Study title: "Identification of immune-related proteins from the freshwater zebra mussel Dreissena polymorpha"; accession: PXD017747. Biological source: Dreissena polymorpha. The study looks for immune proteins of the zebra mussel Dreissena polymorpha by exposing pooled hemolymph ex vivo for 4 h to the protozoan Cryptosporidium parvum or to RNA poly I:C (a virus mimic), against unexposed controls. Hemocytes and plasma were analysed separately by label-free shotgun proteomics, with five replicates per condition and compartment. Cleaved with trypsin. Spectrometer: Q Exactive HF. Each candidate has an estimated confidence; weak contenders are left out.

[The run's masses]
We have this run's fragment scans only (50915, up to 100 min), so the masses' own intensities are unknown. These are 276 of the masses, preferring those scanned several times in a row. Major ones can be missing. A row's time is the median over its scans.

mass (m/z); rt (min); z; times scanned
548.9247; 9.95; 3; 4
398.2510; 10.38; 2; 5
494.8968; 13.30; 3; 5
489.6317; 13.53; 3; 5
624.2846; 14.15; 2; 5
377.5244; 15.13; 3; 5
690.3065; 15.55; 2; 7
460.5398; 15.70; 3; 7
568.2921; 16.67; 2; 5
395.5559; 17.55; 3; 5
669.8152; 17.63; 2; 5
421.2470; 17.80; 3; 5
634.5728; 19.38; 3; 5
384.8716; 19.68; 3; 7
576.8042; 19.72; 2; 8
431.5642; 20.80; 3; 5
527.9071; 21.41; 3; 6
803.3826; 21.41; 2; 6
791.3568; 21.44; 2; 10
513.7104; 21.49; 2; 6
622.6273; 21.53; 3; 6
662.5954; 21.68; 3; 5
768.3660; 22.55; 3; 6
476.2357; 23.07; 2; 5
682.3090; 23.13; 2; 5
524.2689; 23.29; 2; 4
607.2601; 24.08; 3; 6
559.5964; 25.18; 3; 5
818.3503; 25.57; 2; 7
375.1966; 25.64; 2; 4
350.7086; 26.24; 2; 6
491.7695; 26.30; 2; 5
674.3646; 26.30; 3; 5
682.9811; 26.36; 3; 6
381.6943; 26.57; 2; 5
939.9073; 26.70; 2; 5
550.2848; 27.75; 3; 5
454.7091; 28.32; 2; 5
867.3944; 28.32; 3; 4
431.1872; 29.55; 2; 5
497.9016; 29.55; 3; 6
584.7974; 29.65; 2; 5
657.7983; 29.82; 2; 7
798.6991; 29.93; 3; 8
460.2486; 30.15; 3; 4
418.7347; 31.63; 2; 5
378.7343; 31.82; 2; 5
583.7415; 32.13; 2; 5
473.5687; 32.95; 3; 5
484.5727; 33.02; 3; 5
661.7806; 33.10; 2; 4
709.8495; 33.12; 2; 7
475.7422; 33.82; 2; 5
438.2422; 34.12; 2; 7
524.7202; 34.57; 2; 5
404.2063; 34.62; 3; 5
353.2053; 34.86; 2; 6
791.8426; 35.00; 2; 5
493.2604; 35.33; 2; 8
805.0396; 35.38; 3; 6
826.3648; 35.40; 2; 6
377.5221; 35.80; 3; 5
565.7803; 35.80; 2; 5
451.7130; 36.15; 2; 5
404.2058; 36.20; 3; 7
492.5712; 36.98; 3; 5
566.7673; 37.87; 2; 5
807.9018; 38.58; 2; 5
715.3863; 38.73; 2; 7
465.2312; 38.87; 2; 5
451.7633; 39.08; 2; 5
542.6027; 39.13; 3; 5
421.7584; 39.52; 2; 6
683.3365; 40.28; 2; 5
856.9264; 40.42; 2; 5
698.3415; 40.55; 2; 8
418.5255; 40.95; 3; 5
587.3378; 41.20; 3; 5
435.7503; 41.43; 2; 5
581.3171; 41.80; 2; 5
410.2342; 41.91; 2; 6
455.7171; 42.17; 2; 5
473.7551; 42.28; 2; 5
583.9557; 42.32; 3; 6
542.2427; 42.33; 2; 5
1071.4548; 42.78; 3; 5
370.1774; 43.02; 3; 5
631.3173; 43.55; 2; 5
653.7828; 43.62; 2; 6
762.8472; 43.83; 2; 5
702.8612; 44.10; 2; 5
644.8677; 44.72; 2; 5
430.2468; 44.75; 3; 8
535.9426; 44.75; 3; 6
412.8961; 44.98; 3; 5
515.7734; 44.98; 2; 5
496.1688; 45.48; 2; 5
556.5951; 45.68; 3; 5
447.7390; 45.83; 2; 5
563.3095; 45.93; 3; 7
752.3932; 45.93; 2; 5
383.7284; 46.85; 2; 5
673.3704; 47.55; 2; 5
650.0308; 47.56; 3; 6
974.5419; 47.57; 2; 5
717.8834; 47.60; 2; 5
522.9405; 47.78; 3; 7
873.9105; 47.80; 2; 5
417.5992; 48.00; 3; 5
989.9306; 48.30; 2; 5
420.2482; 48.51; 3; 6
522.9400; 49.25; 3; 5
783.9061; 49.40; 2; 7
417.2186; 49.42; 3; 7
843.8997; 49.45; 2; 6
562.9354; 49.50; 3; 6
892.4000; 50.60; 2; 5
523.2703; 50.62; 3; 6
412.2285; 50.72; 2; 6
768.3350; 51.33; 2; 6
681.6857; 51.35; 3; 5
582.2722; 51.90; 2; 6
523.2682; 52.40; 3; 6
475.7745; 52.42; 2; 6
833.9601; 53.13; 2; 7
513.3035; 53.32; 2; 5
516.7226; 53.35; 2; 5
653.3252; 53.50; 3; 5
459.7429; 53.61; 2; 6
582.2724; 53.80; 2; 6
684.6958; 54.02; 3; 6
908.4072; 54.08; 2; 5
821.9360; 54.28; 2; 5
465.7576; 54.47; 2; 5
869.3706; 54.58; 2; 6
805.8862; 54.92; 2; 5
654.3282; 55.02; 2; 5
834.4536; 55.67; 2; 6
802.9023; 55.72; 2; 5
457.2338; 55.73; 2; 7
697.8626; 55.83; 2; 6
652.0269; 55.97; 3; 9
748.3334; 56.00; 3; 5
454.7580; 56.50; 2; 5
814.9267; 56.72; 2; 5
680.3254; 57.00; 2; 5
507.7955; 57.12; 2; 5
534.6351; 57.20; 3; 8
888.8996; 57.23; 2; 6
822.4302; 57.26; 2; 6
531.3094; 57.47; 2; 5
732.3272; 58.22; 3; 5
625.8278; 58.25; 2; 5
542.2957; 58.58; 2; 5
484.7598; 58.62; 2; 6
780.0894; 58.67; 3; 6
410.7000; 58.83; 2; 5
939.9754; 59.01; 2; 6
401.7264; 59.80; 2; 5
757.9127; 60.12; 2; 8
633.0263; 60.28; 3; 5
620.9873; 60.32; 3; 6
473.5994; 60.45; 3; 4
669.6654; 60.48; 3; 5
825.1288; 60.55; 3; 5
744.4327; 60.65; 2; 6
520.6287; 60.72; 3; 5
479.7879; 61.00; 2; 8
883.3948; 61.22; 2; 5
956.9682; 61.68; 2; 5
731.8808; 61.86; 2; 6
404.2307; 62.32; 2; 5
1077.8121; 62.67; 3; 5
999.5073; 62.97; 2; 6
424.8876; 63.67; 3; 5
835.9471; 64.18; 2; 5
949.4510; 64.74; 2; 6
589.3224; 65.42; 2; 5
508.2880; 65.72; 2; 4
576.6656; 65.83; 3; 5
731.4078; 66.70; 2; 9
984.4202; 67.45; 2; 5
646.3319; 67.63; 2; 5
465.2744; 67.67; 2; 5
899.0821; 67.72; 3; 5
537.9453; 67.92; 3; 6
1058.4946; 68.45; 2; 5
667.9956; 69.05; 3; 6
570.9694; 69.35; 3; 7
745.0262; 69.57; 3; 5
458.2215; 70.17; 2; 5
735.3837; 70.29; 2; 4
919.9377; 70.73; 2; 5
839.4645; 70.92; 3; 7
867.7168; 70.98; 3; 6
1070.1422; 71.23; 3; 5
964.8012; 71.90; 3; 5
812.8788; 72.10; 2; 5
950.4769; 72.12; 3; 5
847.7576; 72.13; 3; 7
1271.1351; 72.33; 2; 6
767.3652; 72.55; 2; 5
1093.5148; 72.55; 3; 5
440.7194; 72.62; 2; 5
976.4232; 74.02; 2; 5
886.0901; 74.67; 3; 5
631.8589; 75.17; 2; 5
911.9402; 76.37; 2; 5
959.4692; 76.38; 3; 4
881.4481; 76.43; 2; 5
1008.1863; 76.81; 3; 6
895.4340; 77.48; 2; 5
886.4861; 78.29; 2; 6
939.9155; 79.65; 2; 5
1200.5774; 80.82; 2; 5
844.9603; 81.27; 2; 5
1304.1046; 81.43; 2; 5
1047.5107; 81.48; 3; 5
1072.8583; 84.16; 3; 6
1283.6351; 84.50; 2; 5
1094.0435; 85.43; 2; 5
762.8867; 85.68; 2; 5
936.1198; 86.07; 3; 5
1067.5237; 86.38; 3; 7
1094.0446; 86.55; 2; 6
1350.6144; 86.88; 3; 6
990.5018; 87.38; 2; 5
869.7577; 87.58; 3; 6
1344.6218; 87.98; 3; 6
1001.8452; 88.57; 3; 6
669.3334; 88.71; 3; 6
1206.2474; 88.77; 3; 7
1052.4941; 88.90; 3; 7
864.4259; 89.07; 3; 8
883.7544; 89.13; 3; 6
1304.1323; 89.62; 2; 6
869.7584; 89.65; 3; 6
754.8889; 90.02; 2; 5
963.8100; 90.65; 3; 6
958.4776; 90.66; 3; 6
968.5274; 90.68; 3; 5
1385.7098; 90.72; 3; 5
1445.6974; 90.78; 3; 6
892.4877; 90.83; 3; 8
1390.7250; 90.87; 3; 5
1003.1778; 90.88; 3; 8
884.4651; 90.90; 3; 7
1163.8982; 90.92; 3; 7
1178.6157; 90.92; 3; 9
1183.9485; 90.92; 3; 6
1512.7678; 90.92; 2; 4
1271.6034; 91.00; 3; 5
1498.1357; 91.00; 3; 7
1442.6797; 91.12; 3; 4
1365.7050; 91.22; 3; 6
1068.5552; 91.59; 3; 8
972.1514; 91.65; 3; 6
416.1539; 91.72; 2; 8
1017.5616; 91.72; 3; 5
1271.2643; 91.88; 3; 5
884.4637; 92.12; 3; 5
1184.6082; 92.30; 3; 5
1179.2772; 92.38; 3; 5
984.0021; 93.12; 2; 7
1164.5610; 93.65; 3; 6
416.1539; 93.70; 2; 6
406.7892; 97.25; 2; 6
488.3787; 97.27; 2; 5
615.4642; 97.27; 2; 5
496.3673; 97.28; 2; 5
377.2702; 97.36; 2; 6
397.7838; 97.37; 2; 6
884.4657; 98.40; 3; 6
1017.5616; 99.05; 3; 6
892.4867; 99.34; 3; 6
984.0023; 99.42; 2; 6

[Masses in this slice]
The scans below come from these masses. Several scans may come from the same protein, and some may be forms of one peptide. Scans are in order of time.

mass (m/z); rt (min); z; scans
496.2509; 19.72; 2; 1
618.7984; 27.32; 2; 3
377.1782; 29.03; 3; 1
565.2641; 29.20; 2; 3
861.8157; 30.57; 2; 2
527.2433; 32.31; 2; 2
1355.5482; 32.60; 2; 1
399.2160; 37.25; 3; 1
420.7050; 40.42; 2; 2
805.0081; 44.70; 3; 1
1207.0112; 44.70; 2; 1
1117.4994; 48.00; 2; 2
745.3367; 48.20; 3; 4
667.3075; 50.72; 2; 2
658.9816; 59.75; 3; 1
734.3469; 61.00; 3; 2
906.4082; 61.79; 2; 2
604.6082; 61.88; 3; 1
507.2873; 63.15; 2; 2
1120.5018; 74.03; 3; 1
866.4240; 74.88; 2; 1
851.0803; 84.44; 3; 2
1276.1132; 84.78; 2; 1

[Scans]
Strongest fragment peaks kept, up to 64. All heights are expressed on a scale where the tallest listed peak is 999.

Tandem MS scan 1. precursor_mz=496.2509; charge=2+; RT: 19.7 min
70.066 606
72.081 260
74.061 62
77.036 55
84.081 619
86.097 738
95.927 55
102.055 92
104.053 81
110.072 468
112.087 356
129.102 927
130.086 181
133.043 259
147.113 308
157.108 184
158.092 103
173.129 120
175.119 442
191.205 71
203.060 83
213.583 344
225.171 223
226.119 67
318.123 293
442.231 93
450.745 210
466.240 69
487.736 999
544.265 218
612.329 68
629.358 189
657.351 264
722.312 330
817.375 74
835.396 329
Peptide call: RLGC(cam)GLC(cam)R
Confidence in the match: firm, 99%
Source protein: Uncharacterized protein (DPMN_031324, A0A9D4RH80)
Marked peaks: {"L/I immonium": 86.10, "R-NH3 immonium": 112.09, "C(cam) immonium": 133.04, "y1-H2O": 157.11, "y1-NH3": 158.09, "y1": 175.12, "y2-NH3": 318.12, "p-NH3^2": 487.74, "b5": 544.27, "a6": 629.36, "b6": 657.35, "y6": 722.31, "b7": 817.38, "y7": 835.40}

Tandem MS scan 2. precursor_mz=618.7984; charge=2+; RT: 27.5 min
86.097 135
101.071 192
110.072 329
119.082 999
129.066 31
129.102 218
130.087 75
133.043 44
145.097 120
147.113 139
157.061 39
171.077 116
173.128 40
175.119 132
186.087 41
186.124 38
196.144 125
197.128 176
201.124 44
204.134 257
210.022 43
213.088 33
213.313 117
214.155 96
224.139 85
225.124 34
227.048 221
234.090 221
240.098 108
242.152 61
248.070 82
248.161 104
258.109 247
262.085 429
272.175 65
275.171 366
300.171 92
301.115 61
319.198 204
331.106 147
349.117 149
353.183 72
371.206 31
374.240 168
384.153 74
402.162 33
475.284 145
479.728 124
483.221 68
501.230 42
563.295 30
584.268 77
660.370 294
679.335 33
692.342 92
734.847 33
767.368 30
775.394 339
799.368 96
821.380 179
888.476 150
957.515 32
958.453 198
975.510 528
Peptide call: TC(cam)SLN(deam)GQTVAGK
Confidence in the match: firm, 99%
Source protein: Uncharacterized protein (DPMN_031324, A0A9D4RH80)
Marked peaks: {"L/I immonium": 86.10, "Q immonium": 101.07, "y1-H2O": 129.10, "y1-NH3": 130.09, "C(cam) immonium": 133.04, "y1": 147.11, "y2-H2O": 186.12, "y2": 204.13, "a2": 234.09, "b2": 262.09, "y3": 275.17, "N(deam)GQ internal": 301.12, "b3-H2O": 331.11, "b3": 349.12, "y4": 374.24, "N(deam)GQT internal": 402.16, "y5": 475.28, "y7": 660.37, "y8": 775.39, "y9": 888.48, "y10": 975.51}

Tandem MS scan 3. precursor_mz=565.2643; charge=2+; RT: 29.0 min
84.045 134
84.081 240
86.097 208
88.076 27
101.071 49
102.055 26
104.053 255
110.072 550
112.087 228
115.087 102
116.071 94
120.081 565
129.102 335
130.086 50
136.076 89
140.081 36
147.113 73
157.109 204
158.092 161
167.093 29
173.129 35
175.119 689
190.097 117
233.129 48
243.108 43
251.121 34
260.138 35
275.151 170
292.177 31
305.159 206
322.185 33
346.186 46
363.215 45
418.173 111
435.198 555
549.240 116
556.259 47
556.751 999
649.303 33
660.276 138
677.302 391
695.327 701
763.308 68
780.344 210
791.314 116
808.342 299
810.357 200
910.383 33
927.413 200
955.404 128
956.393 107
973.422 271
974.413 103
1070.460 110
Peptide call: RYDGGQMFR
Confidence in the match: firm, 99%
Source protein: Uncharacterized protein (DPMN_031324, A0A9D4RH80)
Marked peaks: {"Q-NH3 immonium": 84.05, "Q immonium": 101.07, "M immonium": 104.05, "R-NH3 immonium": 112.09, "F immonium": 120.08, "Y immonium": 136.08, "y1-H2O": 157.11, "y1-NH3": 158.09, "y1": 175.12, "GGQ internal": 243.11, "a2": 292.18, "y2-NH3": 305.16, "y2": 322.19, "b3-NH3": 418.17, "b3": 435.20, "b5": 549.24, "p-H2O^2": 556.26, "p-NH3^2": 556.75, "a6": 649.30, "b6-NH3": 660.28, "b6": 677.30, "y6": 695.33, "a7": 780.34, "b7-NH3": 791.31, "b7": 808.34, "y7": 810.36, "a8": 927.41, "b8": 955.40, "y8-NH3": 956.39, "y8": 973.42}

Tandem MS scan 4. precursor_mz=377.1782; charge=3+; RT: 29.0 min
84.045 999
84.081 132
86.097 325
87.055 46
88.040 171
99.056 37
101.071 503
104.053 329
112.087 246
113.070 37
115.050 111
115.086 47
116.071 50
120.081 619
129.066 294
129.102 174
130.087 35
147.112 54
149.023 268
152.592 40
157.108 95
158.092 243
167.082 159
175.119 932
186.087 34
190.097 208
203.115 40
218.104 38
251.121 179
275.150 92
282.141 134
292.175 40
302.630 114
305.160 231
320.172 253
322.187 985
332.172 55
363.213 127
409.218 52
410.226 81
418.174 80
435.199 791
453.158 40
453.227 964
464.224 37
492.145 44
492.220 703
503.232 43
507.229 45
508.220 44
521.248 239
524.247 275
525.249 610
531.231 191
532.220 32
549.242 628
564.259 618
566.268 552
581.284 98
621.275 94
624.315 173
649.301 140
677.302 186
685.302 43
The same neutral mass as scan 3, in a different charge state and at about the same time. Recurring here: that scan's b3, b5, b6, y1 and y2.
Peptide call: RYDGGQMFR
Confidence in the match: firm, 99%
Source protein: Uncharacterized protein (DPMN_031324, A0A9D4RH80)
Marked peaks: {"Q-NH3 immonium": 84.05, "GG-CO internal": 87.06, "D immonium": 88.04, "Q immonium": 101.07, "M immonium": 104.05, "R-NH3 immonium": 112.09, "GG internal": 115.05, "F immonium": 120.08, "y1-H2O": 157.11, "y1-NH3": 158.09, "y1": 175.12, "GQ internal": 186.09, "b3^2": 218.10, "a2": 292.18, "y2-NH3": 305.16, "b2": 320.17, "y2": 322.19, "b3-NH3": 418.17, "b3": 435.20, "y3": 453.23, "a4": 464.22, "b4": 492.22, "a5": 521.25, "b5-H2O": 531.23, "b5-NH3": 532.22, "b5": 549.24, "y4-NH3": 564.26, "y4": 581.28, "a6": 649.30, "b6": 677.30}

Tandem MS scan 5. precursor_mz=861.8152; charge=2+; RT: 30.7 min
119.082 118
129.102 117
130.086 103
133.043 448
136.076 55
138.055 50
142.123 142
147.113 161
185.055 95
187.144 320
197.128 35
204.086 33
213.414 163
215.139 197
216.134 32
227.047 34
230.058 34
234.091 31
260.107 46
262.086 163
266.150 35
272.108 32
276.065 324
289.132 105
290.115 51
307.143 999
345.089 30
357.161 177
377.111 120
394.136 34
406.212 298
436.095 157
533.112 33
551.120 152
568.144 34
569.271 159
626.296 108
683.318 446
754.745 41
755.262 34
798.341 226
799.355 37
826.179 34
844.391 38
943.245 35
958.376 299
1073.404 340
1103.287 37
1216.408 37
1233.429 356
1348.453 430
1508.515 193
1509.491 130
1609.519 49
Peptide call: ITC(cam)DC(cam)DC(cam)DGGYVC(cam)K
Confidence in the match: firm, 99%
Source protein: Uncharacterized protein (DPMN_031324, A0A9D4RH80)
Marked peaks: {"y1-H2O": 129.10, "y1-NH3": 130.09, "C(cam) immonium": 133.04, "Y immonium": 136.08, "y1": 147.11, "a2": 187.14, "b2-H2O": 197.13, "b2": 215.14, "TC(cam)-CO internal": 234.09, "VC(cam) internal": 260.11, "TC(cam) internal": 262.09, "C(cam)D internal": 276.07, "y2-H2O": 289.13, "y2-NH3": 290.12, "y2": 307.14, "b3-H2O": 357.16, "TC(cam)D internal": 377.11, "y3": 406.21, "C(cam)DC(cam) internal": 436.10, "C(cam)DC(cam)D internal": 551.12, "y4": 569.27, "y5": 626.30, "y6": 683.32, "y12^2": 754.75, "y7": 798.34, "y8": 958.38, "y9": 1073.40, "y10-NH3": 1216.41, "y10": 1233.43, "y11": 1348.45, "y13": 1609.52}

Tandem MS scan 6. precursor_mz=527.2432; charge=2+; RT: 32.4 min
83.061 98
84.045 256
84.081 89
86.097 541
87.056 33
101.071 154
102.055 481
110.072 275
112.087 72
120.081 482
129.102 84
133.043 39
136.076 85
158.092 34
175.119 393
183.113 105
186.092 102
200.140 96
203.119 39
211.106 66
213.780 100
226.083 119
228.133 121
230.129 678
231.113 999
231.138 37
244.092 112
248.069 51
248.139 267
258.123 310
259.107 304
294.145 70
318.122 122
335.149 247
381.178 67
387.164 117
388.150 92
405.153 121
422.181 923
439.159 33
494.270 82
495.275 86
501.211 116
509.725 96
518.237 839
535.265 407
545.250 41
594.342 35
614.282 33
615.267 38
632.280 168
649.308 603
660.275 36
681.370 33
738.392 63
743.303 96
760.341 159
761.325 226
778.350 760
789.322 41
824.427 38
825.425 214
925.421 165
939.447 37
Peptide call: QFENLSC(cam)R
Confidence in the match: firm, 99%
Source protein: Uncharacterized protein (DPMN_031324, A0A9D4RH80)
Marked peaks: {"E-H2O immonium": 84.05, "L/I immonium": 86.10, "N immonium": 87.06, "a1": 101.07, "E immonium": 102.06, "R-NH3 immonium": 112.09, "F immonium": 120.08, "C(cam) immonium": 133.04, "y1-NH3": 158.09, "y1": 175.12, "NL-CO internal": 200.14, "EN-H2O internal": 226.08, "NL internal": 228.13, "EN internal": 244.09, "SC(cam) internal": 248.07, "a2": 248.14, "b2-H2O": 258.12, "b2-NH3": 259.11, "y2-NH3": 318.12, "y2": 335.15, "b3-H2O": 387.16, "b3-NH3": 388.15, "y3-NH3": 405.15, "y3": 422.18, "b4-H2O": 501.21, "p-H2O^2": 518.24, "y4": 535.27, "y5-NH3": 632.28, "y5": 649.31, "y6-H2O": 760.34, "y6-NH3": 761.33, "y6": 778.35, "y7": 925.42}

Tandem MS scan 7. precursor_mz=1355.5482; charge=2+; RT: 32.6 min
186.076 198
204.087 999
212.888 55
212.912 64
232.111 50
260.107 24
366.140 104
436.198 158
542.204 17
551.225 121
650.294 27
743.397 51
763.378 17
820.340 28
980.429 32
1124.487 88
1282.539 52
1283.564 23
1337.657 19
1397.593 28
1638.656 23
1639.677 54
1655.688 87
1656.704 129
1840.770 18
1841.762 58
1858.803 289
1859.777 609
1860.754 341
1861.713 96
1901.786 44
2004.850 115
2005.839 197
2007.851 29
Peptide call: not identified

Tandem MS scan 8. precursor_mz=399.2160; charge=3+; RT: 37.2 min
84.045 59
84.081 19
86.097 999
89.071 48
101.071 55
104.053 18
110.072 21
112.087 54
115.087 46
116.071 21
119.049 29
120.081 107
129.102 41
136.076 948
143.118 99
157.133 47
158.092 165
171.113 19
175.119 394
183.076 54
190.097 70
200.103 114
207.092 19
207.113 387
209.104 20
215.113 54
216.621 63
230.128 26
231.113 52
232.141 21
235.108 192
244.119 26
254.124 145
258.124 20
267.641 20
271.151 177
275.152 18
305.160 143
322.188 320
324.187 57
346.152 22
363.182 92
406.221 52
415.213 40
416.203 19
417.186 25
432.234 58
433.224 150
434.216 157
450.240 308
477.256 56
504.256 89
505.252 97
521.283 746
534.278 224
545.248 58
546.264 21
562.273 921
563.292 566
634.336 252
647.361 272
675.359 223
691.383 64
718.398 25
Peptide call: NRYAGLAQFR
Confidence in the match: firm, 99%
Source protein: Uncharacterized protein (DPMN_031324, A0A9D4RH80)
Marked peaks: {"Q-NH3 immonium": 84.05, "L/I immonium": 86.10, "Q immonium": 101.07, "R-NH3 immonium": 112.09, "F immonium": 120.08, "Y immonium": 136.08, "GL-CO internal": 143.12, "y1-NH3": 158.09, "GL internal": 171.11, "y1": 175.12, "AQ internal": 200.10, "YA-CO internal": 207.11, "YA internal": 235.11, "b2-NH3": 254.12, "b2": 271.15, "y2-NH3": 305.16, "y2": 322.19, "a3": 406.22, "b3-H2O": 416.20, "b3-NH3": 417.19, "y3-H2O": 432.23, "y3-NH3": 433.22, "b3": 434.22, "a4": 477.26, "y4-NH3": 504.26, "b4": 505.25, "y4": 521.28, "a5": 534.28, "b5-NH3": 545.25, "b5": 562.27, "a6": 647.36, "b6": 675.36, "y6": 691.38}

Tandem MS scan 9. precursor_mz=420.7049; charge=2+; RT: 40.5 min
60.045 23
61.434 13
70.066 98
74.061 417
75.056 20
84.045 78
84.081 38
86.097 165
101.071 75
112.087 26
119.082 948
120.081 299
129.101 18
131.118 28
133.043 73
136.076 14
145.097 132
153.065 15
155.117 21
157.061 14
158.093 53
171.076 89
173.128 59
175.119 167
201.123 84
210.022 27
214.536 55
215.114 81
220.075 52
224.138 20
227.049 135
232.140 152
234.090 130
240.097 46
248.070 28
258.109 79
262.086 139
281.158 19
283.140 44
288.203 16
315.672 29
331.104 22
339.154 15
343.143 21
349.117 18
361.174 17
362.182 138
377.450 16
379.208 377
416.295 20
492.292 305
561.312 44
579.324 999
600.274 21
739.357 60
Peptide call: TC(cam)SLFGR
Confidence in the match: tentative, 50%
Next best: TC(cam)SIFGR (tentative, 50%)
These differ only by I and L, which have the same mass.
Source protein: Uncharacterized protein (DPMN_031324, A0A9D4RH80)
Marked peaks under the best match: {"S immonium": 60.05, "a1": 74.06, "L/I immonium": 86.10, "R-NH3 immonium": 112.09, "F immonium": 120.08, "C(cam) immonium": 133.04, "y1-NH3": 158.09, "SL-CO internal": 173.13, "y1": 175.12, "SL internal": 201.12, "y2-NH3": 215.11, "C(cam)S-CO internal": 220.08, "y2": 232.14, "a2": 234.09, "C(cam)S internal": 248.07, "b2": 262.09, "y5-H2O^2": 281.16, "b3-H2O": 331.10, "b3": 349.12, "y6-H2O^2": 361.17, "y3-NH3": 362.18, "y3": 379.21, "y4": 492.29, "y5-H2O": 561.31, "y5": 579.32, "y6": 739.36}

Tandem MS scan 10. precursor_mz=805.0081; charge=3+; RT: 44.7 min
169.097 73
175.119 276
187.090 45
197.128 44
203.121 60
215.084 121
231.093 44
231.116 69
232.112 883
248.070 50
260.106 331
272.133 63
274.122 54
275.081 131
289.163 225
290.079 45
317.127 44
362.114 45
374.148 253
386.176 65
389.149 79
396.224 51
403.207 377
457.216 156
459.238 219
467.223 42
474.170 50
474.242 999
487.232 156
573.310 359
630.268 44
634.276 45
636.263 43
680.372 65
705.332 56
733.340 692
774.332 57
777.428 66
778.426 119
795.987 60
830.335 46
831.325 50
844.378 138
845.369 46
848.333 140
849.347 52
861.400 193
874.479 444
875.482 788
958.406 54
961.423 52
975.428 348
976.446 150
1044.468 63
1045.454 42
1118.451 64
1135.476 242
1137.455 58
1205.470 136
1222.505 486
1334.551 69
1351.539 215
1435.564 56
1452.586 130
Peptide call: C(cam)VGGIGSGC(cam)LTESC(cam)NQC(cam)VANNR
Confidence in the match: firm, 99%
Source protein: Uncharacterized protein (DPMN_031324, A0A9D4RH80)
Marked peaks: {"y1": 175.12, "a2": 232.11, "SC(cam) internal": 248.07, "b2": 260.11, "y2-NH3": 272.13, "C(cam)L internal": 274.12, "C(cam)N internal": 275.08, "y2": 289.16, "b3": 317.13, "SC(cam)N internal": 362.11, "b4": 374.15, "y3-NH3": 386.18, "y3": 403.21, "y4-NH3": 457.22, "a5": 459.24, "y4": 474.24, "b5": 487.23, "y5": 573.31, "y6": 733.34, "y13-H2O^2": 774.33, "b9-H2O": 830.34, "y7-NH3": 844.38, "b9": 848.33, "y7": 861.40, "y8-NH3": 958.41, "b10": 961.42, "b11-H2O": 1044.47, "y9-NH3": 1118.45, "y9": 1135.48, "y10-NH3": 1205.47, "y10": 1222.51, "y11": 1351.54, "y12-NH3": 1435.56, "y12": 1452.59}

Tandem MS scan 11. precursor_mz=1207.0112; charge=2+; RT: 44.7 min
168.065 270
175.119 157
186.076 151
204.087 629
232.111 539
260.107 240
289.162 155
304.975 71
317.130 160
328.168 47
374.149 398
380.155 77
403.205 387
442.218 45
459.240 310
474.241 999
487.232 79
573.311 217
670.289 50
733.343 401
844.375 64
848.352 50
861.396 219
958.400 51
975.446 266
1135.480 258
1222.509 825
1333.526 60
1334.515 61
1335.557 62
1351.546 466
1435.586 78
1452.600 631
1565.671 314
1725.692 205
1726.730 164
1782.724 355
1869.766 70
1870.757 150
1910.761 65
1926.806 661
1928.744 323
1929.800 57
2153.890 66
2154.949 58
The same neutral mass as scan 10, at another charge and at about the same time. The peaks in common include scan 10's y4, y5, y6, y7, y9, y10, y11 and y12.
Peptide call: C(cam)VGGIGSGC(cam)LTESC(cam)NQC(cam)VANNR
Confidence in the match: firm, 99%
Source protein: Uncharacterized protein (DPMN_031324, A0A9D4RH80)
Marked peaks: {"y1": 175.12, "a2": 232.11, "b2": 260.11, "y2": 289.16, "b3": 317.13, "b4": 374.15, "y3": 403.21, "a5": 459.24, "y4": 474.24, "b5": 487.23, "y5": 573.31, "b8-H2O": 670.29, "y6": 733.34, "y7-NH3": 844.38, "b9": 848.35, "y7": 861.40, "y8": 975.45, "y9": 1135.48, "y10": 1222.51, "y11-H2O": 1333.53, "y11-NH3": 1334.52, "y11": 1351.55, "y12-NH3": 1435.59, "y12": 1452.60, "y13": 1565.67, "y14": 1725.69, "y15": 1782.72, "y16": 1869.77, "y16 isotope": 1870.76, "y17": 1926.81, "y20": 2153.89}

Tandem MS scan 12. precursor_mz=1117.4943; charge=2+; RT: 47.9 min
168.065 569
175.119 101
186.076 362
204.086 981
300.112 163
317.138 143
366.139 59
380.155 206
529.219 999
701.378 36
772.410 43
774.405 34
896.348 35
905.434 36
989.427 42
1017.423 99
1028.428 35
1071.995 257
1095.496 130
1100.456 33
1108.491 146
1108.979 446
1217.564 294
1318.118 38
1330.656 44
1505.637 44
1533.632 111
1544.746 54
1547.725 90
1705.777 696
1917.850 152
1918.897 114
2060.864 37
Peptide call: C(cam)RPDGTGC(cam)LPSTC(cam)APC(cam)LVGR
Confidence in the match: good, 90%
Source protein: Uncharacterized protein (DPMN_031324, A0A9D4RH80)
Marked peaks: {"y1": 175.12, "b2-NH3": 300.11, "b2": 317.14, "b4": 529.22, "y6": 701.38, "y7": 772.41, "a9": 989.43, "b9": 1017.42, "p-H2O^2": 1108.49, "p-NH3^2": 1108.98, "y11": 1217.56, "y12": 1330.66, "b14": 1533.63, "y14": 1547.73, "y16": 1705.78, "y18": 1917.85}

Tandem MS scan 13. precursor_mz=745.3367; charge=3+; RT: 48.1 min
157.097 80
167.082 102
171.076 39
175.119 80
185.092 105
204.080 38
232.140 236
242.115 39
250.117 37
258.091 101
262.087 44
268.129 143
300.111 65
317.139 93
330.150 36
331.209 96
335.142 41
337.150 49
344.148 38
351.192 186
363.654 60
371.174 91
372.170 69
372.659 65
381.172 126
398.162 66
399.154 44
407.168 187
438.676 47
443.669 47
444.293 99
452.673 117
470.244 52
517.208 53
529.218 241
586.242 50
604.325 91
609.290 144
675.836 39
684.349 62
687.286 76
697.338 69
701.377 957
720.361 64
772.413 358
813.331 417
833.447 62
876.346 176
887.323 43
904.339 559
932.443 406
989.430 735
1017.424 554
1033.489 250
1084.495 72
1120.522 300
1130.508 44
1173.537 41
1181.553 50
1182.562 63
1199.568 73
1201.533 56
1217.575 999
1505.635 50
The same neutral mass as scan 12, at another charge and at about the same time. Shared peaks include scan 12's b2, b4, b9, y1, y6, y7 and y11.
Peptide call: C(cam)RPDGTGC(cam)LPSTC(cam)APC(cam)LVGR
Confidence in the match: firm, 99%
Source protein: Uncharacterized protein (DPMN_031324, A0A9D4RH80)
Marked peaks: {"VG internal": 157.10, "PS-H2O internal": 167.08, "y1": 175.12, "PS internal": 185.09, "y2": 232.14, "PC(cam) internal": 258.09, "TC(cam) internal": 262.09, "b2-NH3": 300.11, "b2": 317.14, "y3": 331.21, "b6-H2O^2": 335.14, "b6^2": 344.15, "y6^2": 351.19, "b7-H2O^2": 363.65, "C(cam)LP internal": 371.17, "b7^2": 372.66, "b8-H2O^2": 443.67, "y4": 444.29, "b8^2": 452.67, "PC(cam)LV internal": 470.24, "PSTC(cam)A internal": 517.21, "b4": 529.22, "b5": 586.24, "y5": 604.33, "y11^2": 609.29, "y6-NH3": 684.35, "b6": 687.29, "y6": 701.38, "y7": 772.41, "a8": 876.35, "b8": 904.34, "y8": 932.44, "a9": 989.43, "b9": 1017.42, "y9": 1033.49, "y10": 1120.52, "y11-H2O": 1199.57, "y11": 1217.58}

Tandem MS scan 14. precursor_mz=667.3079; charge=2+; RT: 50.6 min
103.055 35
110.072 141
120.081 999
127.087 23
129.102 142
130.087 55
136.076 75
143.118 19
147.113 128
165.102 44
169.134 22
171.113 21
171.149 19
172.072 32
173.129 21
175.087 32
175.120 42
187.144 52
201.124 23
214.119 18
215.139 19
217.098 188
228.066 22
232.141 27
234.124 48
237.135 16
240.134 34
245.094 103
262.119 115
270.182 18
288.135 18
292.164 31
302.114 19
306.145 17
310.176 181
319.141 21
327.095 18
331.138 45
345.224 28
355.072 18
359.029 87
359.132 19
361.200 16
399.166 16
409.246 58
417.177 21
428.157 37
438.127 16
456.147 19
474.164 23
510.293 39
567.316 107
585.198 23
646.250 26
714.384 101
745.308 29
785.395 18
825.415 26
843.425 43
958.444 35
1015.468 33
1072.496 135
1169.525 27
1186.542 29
Peptide call: FNGGDEFGTVYK
Confidence in the match: firm, 99%
Source protein: Uncharacterized protein (DPMN_031324, A0A9D4RH80)
Marked peaks: {"F immonium": 120.08, "y1-H2O": 129.10, "y1-NH3": 130.09, "Y immonium": 136.08, "y1": 147.11, "NG internal": 172.07, "TV-CO internal": 173.13, "TV internal": 201.12, "a2": 234.12, "b2-NH3": 245.09, "b2": 262.12, "FGT-H2O internal": 288.14, "y2-H2O": 292.16, "b3-NH3": 302.11, "FGT internal": 306.15, "y2": 310.18, "b3": 319.14, "b4-NH3": 359.13, "y3": 409.25, "b5-NH3": 474.16, "y4": 510.29, "y5": 567.32, "y6": 714.38, "y7-H2O": 825.42, "y7": 843.43, "y8": 958.44, "y9": 1015.47, "y10": 1072.50, "y11": 1186.54}

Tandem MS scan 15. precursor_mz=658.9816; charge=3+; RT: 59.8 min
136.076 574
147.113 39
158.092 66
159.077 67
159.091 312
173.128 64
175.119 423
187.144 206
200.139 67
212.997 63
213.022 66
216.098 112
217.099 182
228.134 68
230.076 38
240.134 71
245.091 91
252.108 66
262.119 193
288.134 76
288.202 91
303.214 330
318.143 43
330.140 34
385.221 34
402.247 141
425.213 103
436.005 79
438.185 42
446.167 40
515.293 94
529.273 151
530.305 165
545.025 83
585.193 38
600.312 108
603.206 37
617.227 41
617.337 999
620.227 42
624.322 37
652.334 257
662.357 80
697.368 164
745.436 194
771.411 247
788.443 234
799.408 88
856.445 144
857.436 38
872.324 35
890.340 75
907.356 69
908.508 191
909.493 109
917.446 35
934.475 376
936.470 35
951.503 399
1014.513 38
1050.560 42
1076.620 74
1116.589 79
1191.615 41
Compared with scan 14, this peptide measures about 641.32 Da heavier. Shared peaks include scan 14's b2. Shifted by that mass: that scan's y1 to 788.44 (y6 here), y2 to 951.50 (y7 here), y3 to 1050.56 (y8 here).
Peptide call: FNGGDEFGTVYK(carb)SQNLR
Confidence in the match: good, 90%
Source protein: Uncharacterized protein (DPMN_031324, A0A9D4RH80)
Marked peaks: {"Y immonium": 136.08, "y1-NH3": 158.09, "GT internal": 159.08, "y1": 175.12, "NL-CO internal": 200.14, "SQ internal": 216.10, "NL internal": 228.13, "GGD internal": 230.08, "b2-NH3": 245.09, "b2": 262.12, "y2": 288.20, "SQN internal": 330.14, "y3-NH3": 385.22, "y3": 402.25, "y4": 530.31, "y5-NH3": 600.31, "b6-NH3": 603.21, "y5": 617.34, "b6": 620.23, "y6-NH3": 771.41, "y6": 788.44, "b9-H2O": 907.36, "y7-NH3": 934.48, "y7": 951.50, "y8": 1050.56, "y10-NH3": 1191.62}

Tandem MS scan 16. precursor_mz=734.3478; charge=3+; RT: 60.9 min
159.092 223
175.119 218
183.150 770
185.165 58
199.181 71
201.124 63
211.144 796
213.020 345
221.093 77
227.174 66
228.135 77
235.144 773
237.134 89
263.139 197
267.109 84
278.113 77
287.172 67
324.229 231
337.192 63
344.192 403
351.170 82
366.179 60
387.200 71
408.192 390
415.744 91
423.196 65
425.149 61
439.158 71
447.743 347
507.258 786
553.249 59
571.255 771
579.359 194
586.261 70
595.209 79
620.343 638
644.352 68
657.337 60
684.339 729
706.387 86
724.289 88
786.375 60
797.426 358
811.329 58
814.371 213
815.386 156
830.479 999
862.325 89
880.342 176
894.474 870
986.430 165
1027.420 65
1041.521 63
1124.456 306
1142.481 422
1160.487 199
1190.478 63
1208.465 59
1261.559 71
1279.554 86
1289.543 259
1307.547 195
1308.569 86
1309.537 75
Peptide call: VYGEVHEGDSSFPLIYGGM(ox)K
Confidence in the match: firm, 99%
Source protein: Uncharacterized protein (DPMN_031324, A0A9D4RH80)
Marked peaks: {"PL-CO internal": 183.15, "LI-CO internal": 199.18, "PL internal": 211.14, "YG internal": 221.09, "LI internal": 227.17, "a2": 235.14, "VH internal": 237.13, "b2": 263.14, "HE internal": 267.11, "YGG internal": 278.11, "y3-CH4SO": 287.17, "PLI internal": 324.23, "y4-CH4SO": 344.19, "y3": 351.17, "EVH internal": 366.18, "y4": 408.19, "y8-CH4SO^2": 415.74, "GEVH internal": 423.20, "YGGM(ox) internal": 425.15, "HEGD internal": 439.16, "y8^2": 447.74, "y5-CH4SO": 507.26, "y5": 571.26, "y6-CH4SO": 620.34, "y6": 684.34, "a7": 786.38, "y7": 797.43, "b7": 814.37, "y8-CH4SO": 830.48, "y8": 894.47, "b9": 986.43, "b11-H2O": 1142.48, "b11": 1160.49, "a12": 1279.55, "b12-H2O": 1289.54, "b12": 1307.55}

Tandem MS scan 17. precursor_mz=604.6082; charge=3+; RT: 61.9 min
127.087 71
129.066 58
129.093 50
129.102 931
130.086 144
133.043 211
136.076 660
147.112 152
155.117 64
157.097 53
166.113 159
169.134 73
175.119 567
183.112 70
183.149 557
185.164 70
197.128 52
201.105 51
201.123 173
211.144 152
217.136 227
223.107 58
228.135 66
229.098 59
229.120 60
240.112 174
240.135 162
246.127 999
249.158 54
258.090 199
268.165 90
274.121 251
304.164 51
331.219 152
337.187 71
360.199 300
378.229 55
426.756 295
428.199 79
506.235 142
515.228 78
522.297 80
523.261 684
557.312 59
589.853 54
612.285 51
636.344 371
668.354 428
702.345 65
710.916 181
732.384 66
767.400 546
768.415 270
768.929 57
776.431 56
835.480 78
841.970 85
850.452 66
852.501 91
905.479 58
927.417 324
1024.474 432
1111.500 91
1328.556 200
Peptide call: C(cam)IPIGC(cam)SPC(cam)MIYGQR
Confidence in the match: firm, 99%
Source protein: Uncharacterized protein (DPMN_031324, A0A9D4RH80)
Marked peaks: {"a1": 133.04, "Y immonium": 136.08, "y1": 175.12, "IP-CO internal": 183.15, "IP internal": 211.14, "a2": 246.13, "PC(cam) internal": 258.09, "PIG internal": 268.17, "b2": 274.12, "y3": 360.20, "PIGC(cam) internal": 428.20, "y4-NH3": 506.24, "PIGC(cam)S internal": 515.23, "y4": 523.26, "y5": 636.34, "y7": 927.42, "y8": 1024.47, "y9": 1111.50, "y11": 1328.56}

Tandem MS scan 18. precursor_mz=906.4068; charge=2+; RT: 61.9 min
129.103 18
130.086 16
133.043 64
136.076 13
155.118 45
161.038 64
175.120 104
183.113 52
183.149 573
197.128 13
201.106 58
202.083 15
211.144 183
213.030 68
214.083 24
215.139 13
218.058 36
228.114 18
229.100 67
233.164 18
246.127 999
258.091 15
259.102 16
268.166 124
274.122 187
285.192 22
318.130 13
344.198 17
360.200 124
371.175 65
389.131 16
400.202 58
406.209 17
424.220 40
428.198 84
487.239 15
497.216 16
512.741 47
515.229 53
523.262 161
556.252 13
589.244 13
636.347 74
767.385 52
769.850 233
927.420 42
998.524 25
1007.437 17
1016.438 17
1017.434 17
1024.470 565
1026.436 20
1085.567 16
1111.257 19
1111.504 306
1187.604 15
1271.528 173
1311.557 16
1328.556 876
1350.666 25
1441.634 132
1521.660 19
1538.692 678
The same neutral mass as scan 17, in a different charge state and at about the same time. Shared peaks include that scan's y1, y3, y4, y5, y7, y8, y9 and y11.
Peptide call: C(cam)IPIGC(cam)SPC(cam)MIYGQR
Confidence in the match: firm, 99%
Source protein: Uncharacterized protein (DPMN_031324, A0A9D4RH80)
Marked peaks: {"a1": 133.04, "Y immonium": 136.08, "y1": 175.12, "IP-CO internal": 183.15, "IP internal": 211.14, "GC(cam) internal": 218.06, "a2": 246.13, "PC(cam) internal": 258.09, "PIG internal": 268.17, "b2": 274.12, "y3": 360.20, "b3": 371.18, "PC(cam)M internal": 389.13, "PIGC(cam) internal": 428.20, "y8^2": 512.74, "PIGC(cam)S internal": 515.23, "y4": 523.26, "y9^2": 556.25, "y5": 636.35, "y6": 767.39, "y13^2": 769.85, "y7": 927.42, "y8-NH3": 1007.44, "y8": 1024.47, "y9": 1111.50, "y10": 1271.53, "y11": 1328.56, "y12": 1441.63, "y13-NH3": 1521.66, "y13": 1538.69}

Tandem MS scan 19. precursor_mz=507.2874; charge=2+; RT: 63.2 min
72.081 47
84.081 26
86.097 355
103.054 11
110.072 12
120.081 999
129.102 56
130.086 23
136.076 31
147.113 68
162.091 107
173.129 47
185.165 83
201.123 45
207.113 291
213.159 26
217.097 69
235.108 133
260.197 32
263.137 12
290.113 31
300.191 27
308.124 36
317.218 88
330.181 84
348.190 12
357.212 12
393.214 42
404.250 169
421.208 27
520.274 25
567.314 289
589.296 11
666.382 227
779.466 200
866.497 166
Peptide call: FSLVYSGLK
Confidence in the match: firm, 99%
Source protein: Uncharacterized protein (DPMN_031324, A0A9D4RH80)
Marked peaks: {"V immonium": 72.08, "K-NH3 immonium": 84.08, "L/I immonium": 86.10, "F immonium": 120.08, "y1-H2O": 129.10, "y1-NH3": 130.09, "Y immonium": 136.08, "y1": 147.11, "SL-CO internal": 173.13, "LV-CO internal": 185.17, "SL internal": 201.12, "a2": 207.11, "LV internal": 213.16, "b2-H2O": 217.10, "b2": 235.11, "y2": 260.20, "VY internal": 263.14, "YSG-H2O internal": 290.11, "y3-NH3": 300.19, "YSG internal": 308.12, "y3": 317.22, "b3-H2O": 330.18, "b3": 348.19, "y4": 404.25, "YSGL internal": 421.21, "y5": 567.31, "y6": 666.38, "y7": 779.47, "y8": 866.50}

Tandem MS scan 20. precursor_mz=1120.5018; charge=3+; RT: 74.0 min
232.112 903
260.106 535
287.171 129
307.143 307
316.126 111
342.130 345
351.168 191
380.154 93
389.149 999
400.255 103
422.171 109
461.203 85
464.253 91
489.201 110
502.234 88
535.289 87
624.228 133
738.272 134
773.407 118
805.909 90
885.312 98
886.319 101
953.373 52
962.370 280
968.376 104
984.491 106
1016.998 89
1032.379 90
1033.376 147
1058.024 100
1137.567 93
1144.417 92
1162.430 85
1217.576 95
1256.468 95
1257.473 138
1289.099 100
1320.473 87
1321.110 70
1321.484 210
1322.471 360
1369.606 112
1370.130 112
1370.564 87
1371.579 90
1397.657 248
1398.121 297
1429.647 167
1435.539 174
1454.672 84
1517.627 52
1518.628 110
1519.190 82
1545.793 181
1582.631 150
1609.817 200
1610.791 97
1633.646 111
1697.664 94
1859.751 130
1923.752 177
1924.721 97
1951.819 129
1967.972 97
Peptide call: C(cam)VEIGC(cam)GSC(cam)SAFGTTYPGERPFEVYALGM(ox)K
Confidence in the match: good, 90%
Source protein: Uncharacterized protein (DPMN_031324, A0A9D4RH80)
Marked peaks: {"a2": 232.11, "b2": 260.11, "y3-CH4SO": 287.17, "y3": 351.17, "b3": 389.15, "y4-CH4SO": 400.26, "y4": 464.25, "b4": 502.23, "y5": 535.29, "y24-CH4SO^2": 1289.10, "y24^2": 1321.11, "y26^2": 1429.65, "y14": 1609.82, "y18-CH4SO": 1967.97}
Likely also present: NSNPEDFLC(cam)QFM(ox)NSDDC(cam)K, 2+, precursor 1118.93. Ions: y2 307.14, b3 316.13, y3 422.17, y5 624.23, y6 738.27, y7 885.31, y8 1032.38, y10 1320.47

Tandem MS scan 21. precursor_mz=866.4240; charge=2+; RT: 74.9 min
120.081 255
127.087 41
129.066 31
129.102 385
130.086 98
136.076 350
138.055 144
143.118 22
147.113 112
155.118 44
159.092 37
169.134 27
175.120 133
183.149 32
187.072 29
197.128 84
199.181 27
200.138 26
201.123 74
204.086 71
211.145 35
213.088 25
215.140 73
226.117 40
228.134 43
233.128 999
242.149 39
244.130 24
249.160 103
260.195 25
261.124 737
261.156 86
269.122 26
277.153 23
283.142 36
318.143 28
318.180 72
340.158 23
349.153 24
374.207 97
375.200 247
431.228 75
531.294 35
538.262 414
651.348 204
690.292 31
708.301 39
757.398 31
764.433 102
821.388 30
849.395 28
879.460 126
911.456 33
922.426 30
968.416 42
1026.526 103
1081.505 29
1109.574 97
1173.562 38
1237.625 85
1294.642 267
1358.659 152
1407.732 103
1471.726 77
Peptide call: PYLGGAM(ox)FDIIYGGNK
Confidence in the match: firm, 99%
Source protein: Uncharacterized protein (DPMN_031324, A0A9D4RH80)
Marked peaks: {"F immonium": 120.08, "GA internal": 129.07, "y1-H2O": 129.10, "y1-NH3": 130.09, "Y immonium": 136.08, "y1": 147.11, "LGG internal": 228.13, "a2": 233.13, "y2-NH3": 244.13, "YL-CO internal": 249.16, "b2": 261.12, "y2": 261.16, "YL internal": 277.15, "y3": 318.18, "b3": 374.21, "y4": 375.20, "b4": 431.23, "y5": 538.26, "y6": 651.35, "y7": 764.43, "y8": 879.46, "b9": 968.42, "y9": 1026.53, "b10": 1081.51, "y10": 1173.56, "y12-CH4SO": 1237.63, "y13-CH4SO": 1294.64, "y14-CH4SO": 1407.73, "y14": 1471.73}

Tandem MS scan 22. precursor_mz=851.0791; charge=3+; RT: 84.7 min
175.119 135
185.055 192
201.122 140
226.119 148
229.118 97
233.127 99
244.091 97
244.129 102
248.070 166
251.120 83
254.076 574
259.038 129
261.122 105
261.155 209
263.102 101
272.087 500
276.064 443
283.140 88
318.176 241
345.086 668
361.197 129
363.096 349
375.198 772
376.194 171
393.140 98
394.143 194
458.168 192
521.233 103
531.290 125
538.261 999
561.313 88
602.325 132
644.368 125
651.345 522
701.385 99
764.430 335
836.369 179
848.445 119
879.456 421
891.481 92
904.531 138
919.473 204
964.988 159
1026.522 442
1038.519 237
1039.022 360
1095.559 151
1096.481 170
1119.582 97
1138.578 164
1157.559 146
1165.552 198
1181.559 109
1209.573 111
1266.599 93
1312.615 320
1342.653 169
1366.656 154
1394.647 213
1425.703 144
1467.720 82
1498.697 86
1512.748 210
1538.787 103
Against scan 21, the neutral mass is about 819.38 Da heavier. Shared peaks include scan 21's y2, y3, y4, y5, y6, y7, y8 and y9.
Peptide call: DC(cam)SIFGRPYLGGAMFDIIYGGNK
Confidence in the match: firm, 99%
Source protein: Uncharacterized protein (DPMN_031324, A0A9D4RH80)
Marked peaks: {"SI internal": 201.12, "DI internal": 229.12, "y2-NH3": 244.13, "a2": 248.07, "y5-NH3^2": 261.12, "y2": 261.16, "FD internal": 263.10, "b2": 276.06, "y3": 318.18, "b3-H2O": 345.09, "FGR internal": 361.20, "b3": 363.10, "y4": 375.20, "MFD internal": 394.14, "b4-H2O": 458.17, "y5-NH3": 521.23, "y5": 538.26, "y6": 651.35, "y7": 764.43, "b7": 836.37, "y8": 879.46, "y18^2": 964.99, "y9": 1026.52, "y19^2": 1038.52, "y19^2 isotope": 1039.02, "b9": 1096.48, "y21^2": 1138.58, "y10": 1157.56, "b10": 1209.57, "b11": 1266.60, "y13": 1342.65, "a13": 1366.66, "b13": 1394.65}

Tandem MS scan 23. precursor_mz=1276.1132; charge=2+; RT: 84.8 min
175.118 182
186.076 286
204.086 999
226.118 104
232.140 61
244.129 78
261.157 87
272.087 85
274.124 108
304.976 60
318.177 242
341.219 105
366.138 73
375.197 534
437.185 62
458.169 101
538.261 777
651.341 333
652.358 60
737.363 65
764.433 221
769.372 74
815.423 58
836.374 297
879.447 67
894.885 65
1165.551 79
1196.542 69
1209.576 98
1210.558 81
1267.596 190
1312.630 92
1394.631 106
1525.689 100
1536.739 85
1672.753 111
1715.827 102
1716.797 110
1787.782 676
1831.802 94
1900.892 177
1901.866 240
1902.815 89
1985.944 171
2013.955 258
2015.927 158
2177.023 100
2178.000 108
The same neutral mass as scan 22, in a different charge state and at about the same time. Shared peaks include that scan's b13, y2, y3, y4, y5, y6, y7 and y8.
Peptide call: DC(cam)SIFGRPYLGGAMFDIIYGGNK
Confidence in the match: firm, 99%
Source protein: Uncharacterized protein (DPMN_031324, A0A9D4RH80)
Marked peaks: {"y2-NH3": 244.13, "y2": 261.16, "y3": 318.18, "y4": 375.20, "b4-H2O": 458.17, "y5": 538.26, "y6": 651.34, "y7": 764.43, "b7": 836.37, "y8": 879.45, "b10": 1209.58, "p-NH3^2": 1267.60, "b13": 1394.63, "b14": 1525.69, "b15": 1672.75, "y16": 1715.83, "b16": 1787.78, "b17": 1900.89, "b18": 2013.96, "b19": 2177.02}

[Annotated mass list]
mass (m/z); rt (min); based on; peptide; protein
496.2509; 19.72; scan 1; RLGC(cam)GLC(cam)R; Uncharacterized protein (A0A9D4RH80)
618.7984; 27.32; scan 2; TC(cam)SLN(deam)GQTVAGK; Uncharacterized protein (A0A9D4RH80)
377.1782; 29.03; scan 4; RYDGGQMFR; Uncharacterized protein (A0A9D4RH80)
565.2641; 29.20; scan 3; RYDGGQMFR; Uncharacterized protein (A0A9D4RH80)
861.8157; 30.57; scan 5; ITC(cam)DC(cam)DC(cam)DGGYVC(cam)K; Uncharacterized protein (A0A9D4RH80)
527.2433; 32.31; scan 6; QFENLSC(cam)R; Uncharacterized protein (A0A9D4RH80)
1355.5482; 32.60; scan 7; unknown; -
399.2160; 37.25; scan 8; NRYAGLAQFR; Uncharacterized protein (A0A9D4RH80)
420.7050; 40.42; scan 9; TC(cam)SLFGR (I or L uncertain); Uncharacterized protein (A0A9D4RH80)
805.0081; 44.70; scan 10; C(cam)VGGIGSGC(cam)LTESC(cam)NQC(cam)VANNR; Uncharacterized protein (A0A9D4RH80)
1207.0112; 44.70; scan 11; C(cam)VGGIGSGC(cam)LTESC(cam)NQC(cam)VANNR; Uncharacterized protein (A0A9D4RH80)
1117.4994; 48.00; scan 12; C(cam)RPDGTGC(cam)LPSTC(cam)APC(cam)LVGR; Uncharacterized protein (A0A9D4RH80)
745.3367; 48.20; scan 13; C(cam)RPDGTGC(cam)LPSTC(cam)APC(cam)LVGR; Uncharacterized protein (A0A9D4RH80)
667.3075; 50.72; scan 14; FNGGDEFGTVYK; Uncharacterized protein (A0A9D4RH80)
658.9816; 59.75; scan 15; FNGGDEFGTVYK(carb)SQNLR; Uncharacterized protein (A0A9D4RH80)
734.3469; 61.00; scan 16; VYGEVHEGDSSFPLIYGGM(ox)K; Uncharacterized protein (A0A9D4RH80)
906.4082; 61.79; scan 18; C(cam)IPIGC(cam)SPC(cam)MIYGQR; Uncharacterized protein (A0A9D4RH80)
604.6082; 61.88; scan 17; C(cam)IPIGC(cam)SPC(cam)MIYGQR; Uncharacterized protein (A0A9D4RH80)
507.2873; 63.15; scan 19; FSLVYSGLK; Uncharacterized protein (A0A9D4RH80)
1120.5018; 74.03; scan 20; C(cam)VEIGC(cam)GSC(cam)SAFGTTYPGERPFEVYALGM(ox)K; Uncharacterized protein (A0A9D4RH80)
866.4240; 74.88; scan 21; PYLGGAM(ox)FDIIYGGNK; Uncharacterized protein (A0A9D4RH80)
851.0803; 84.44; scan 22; DC(cam)SIFGRPYLGGAMFDIIYGGNK; Uncharacterized protein (A0A9D4RH80)
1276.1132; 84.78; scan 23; DC(cam)SIFGRPYLGGAMFDIIYGGNK; Uncharacterized protein (A0A9D4RH80)

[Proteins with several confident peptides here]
- Scans 1, 2, 3, 4, 5, 6, 8, 9, 10, 11, 12, 13, 14, 15, 16, 17, 18, 19, 20, 21, 22 and 23: 17 peptides of Uncharacterized protein (DPMN_031324, A0A9D4RH80). These scans cover residues 84-91, 106-114, 159-175, 202-231, 255-284, 322-349, 446-482, 492-522, 566-572, 678-692 and 744-755 of its 3067 residues.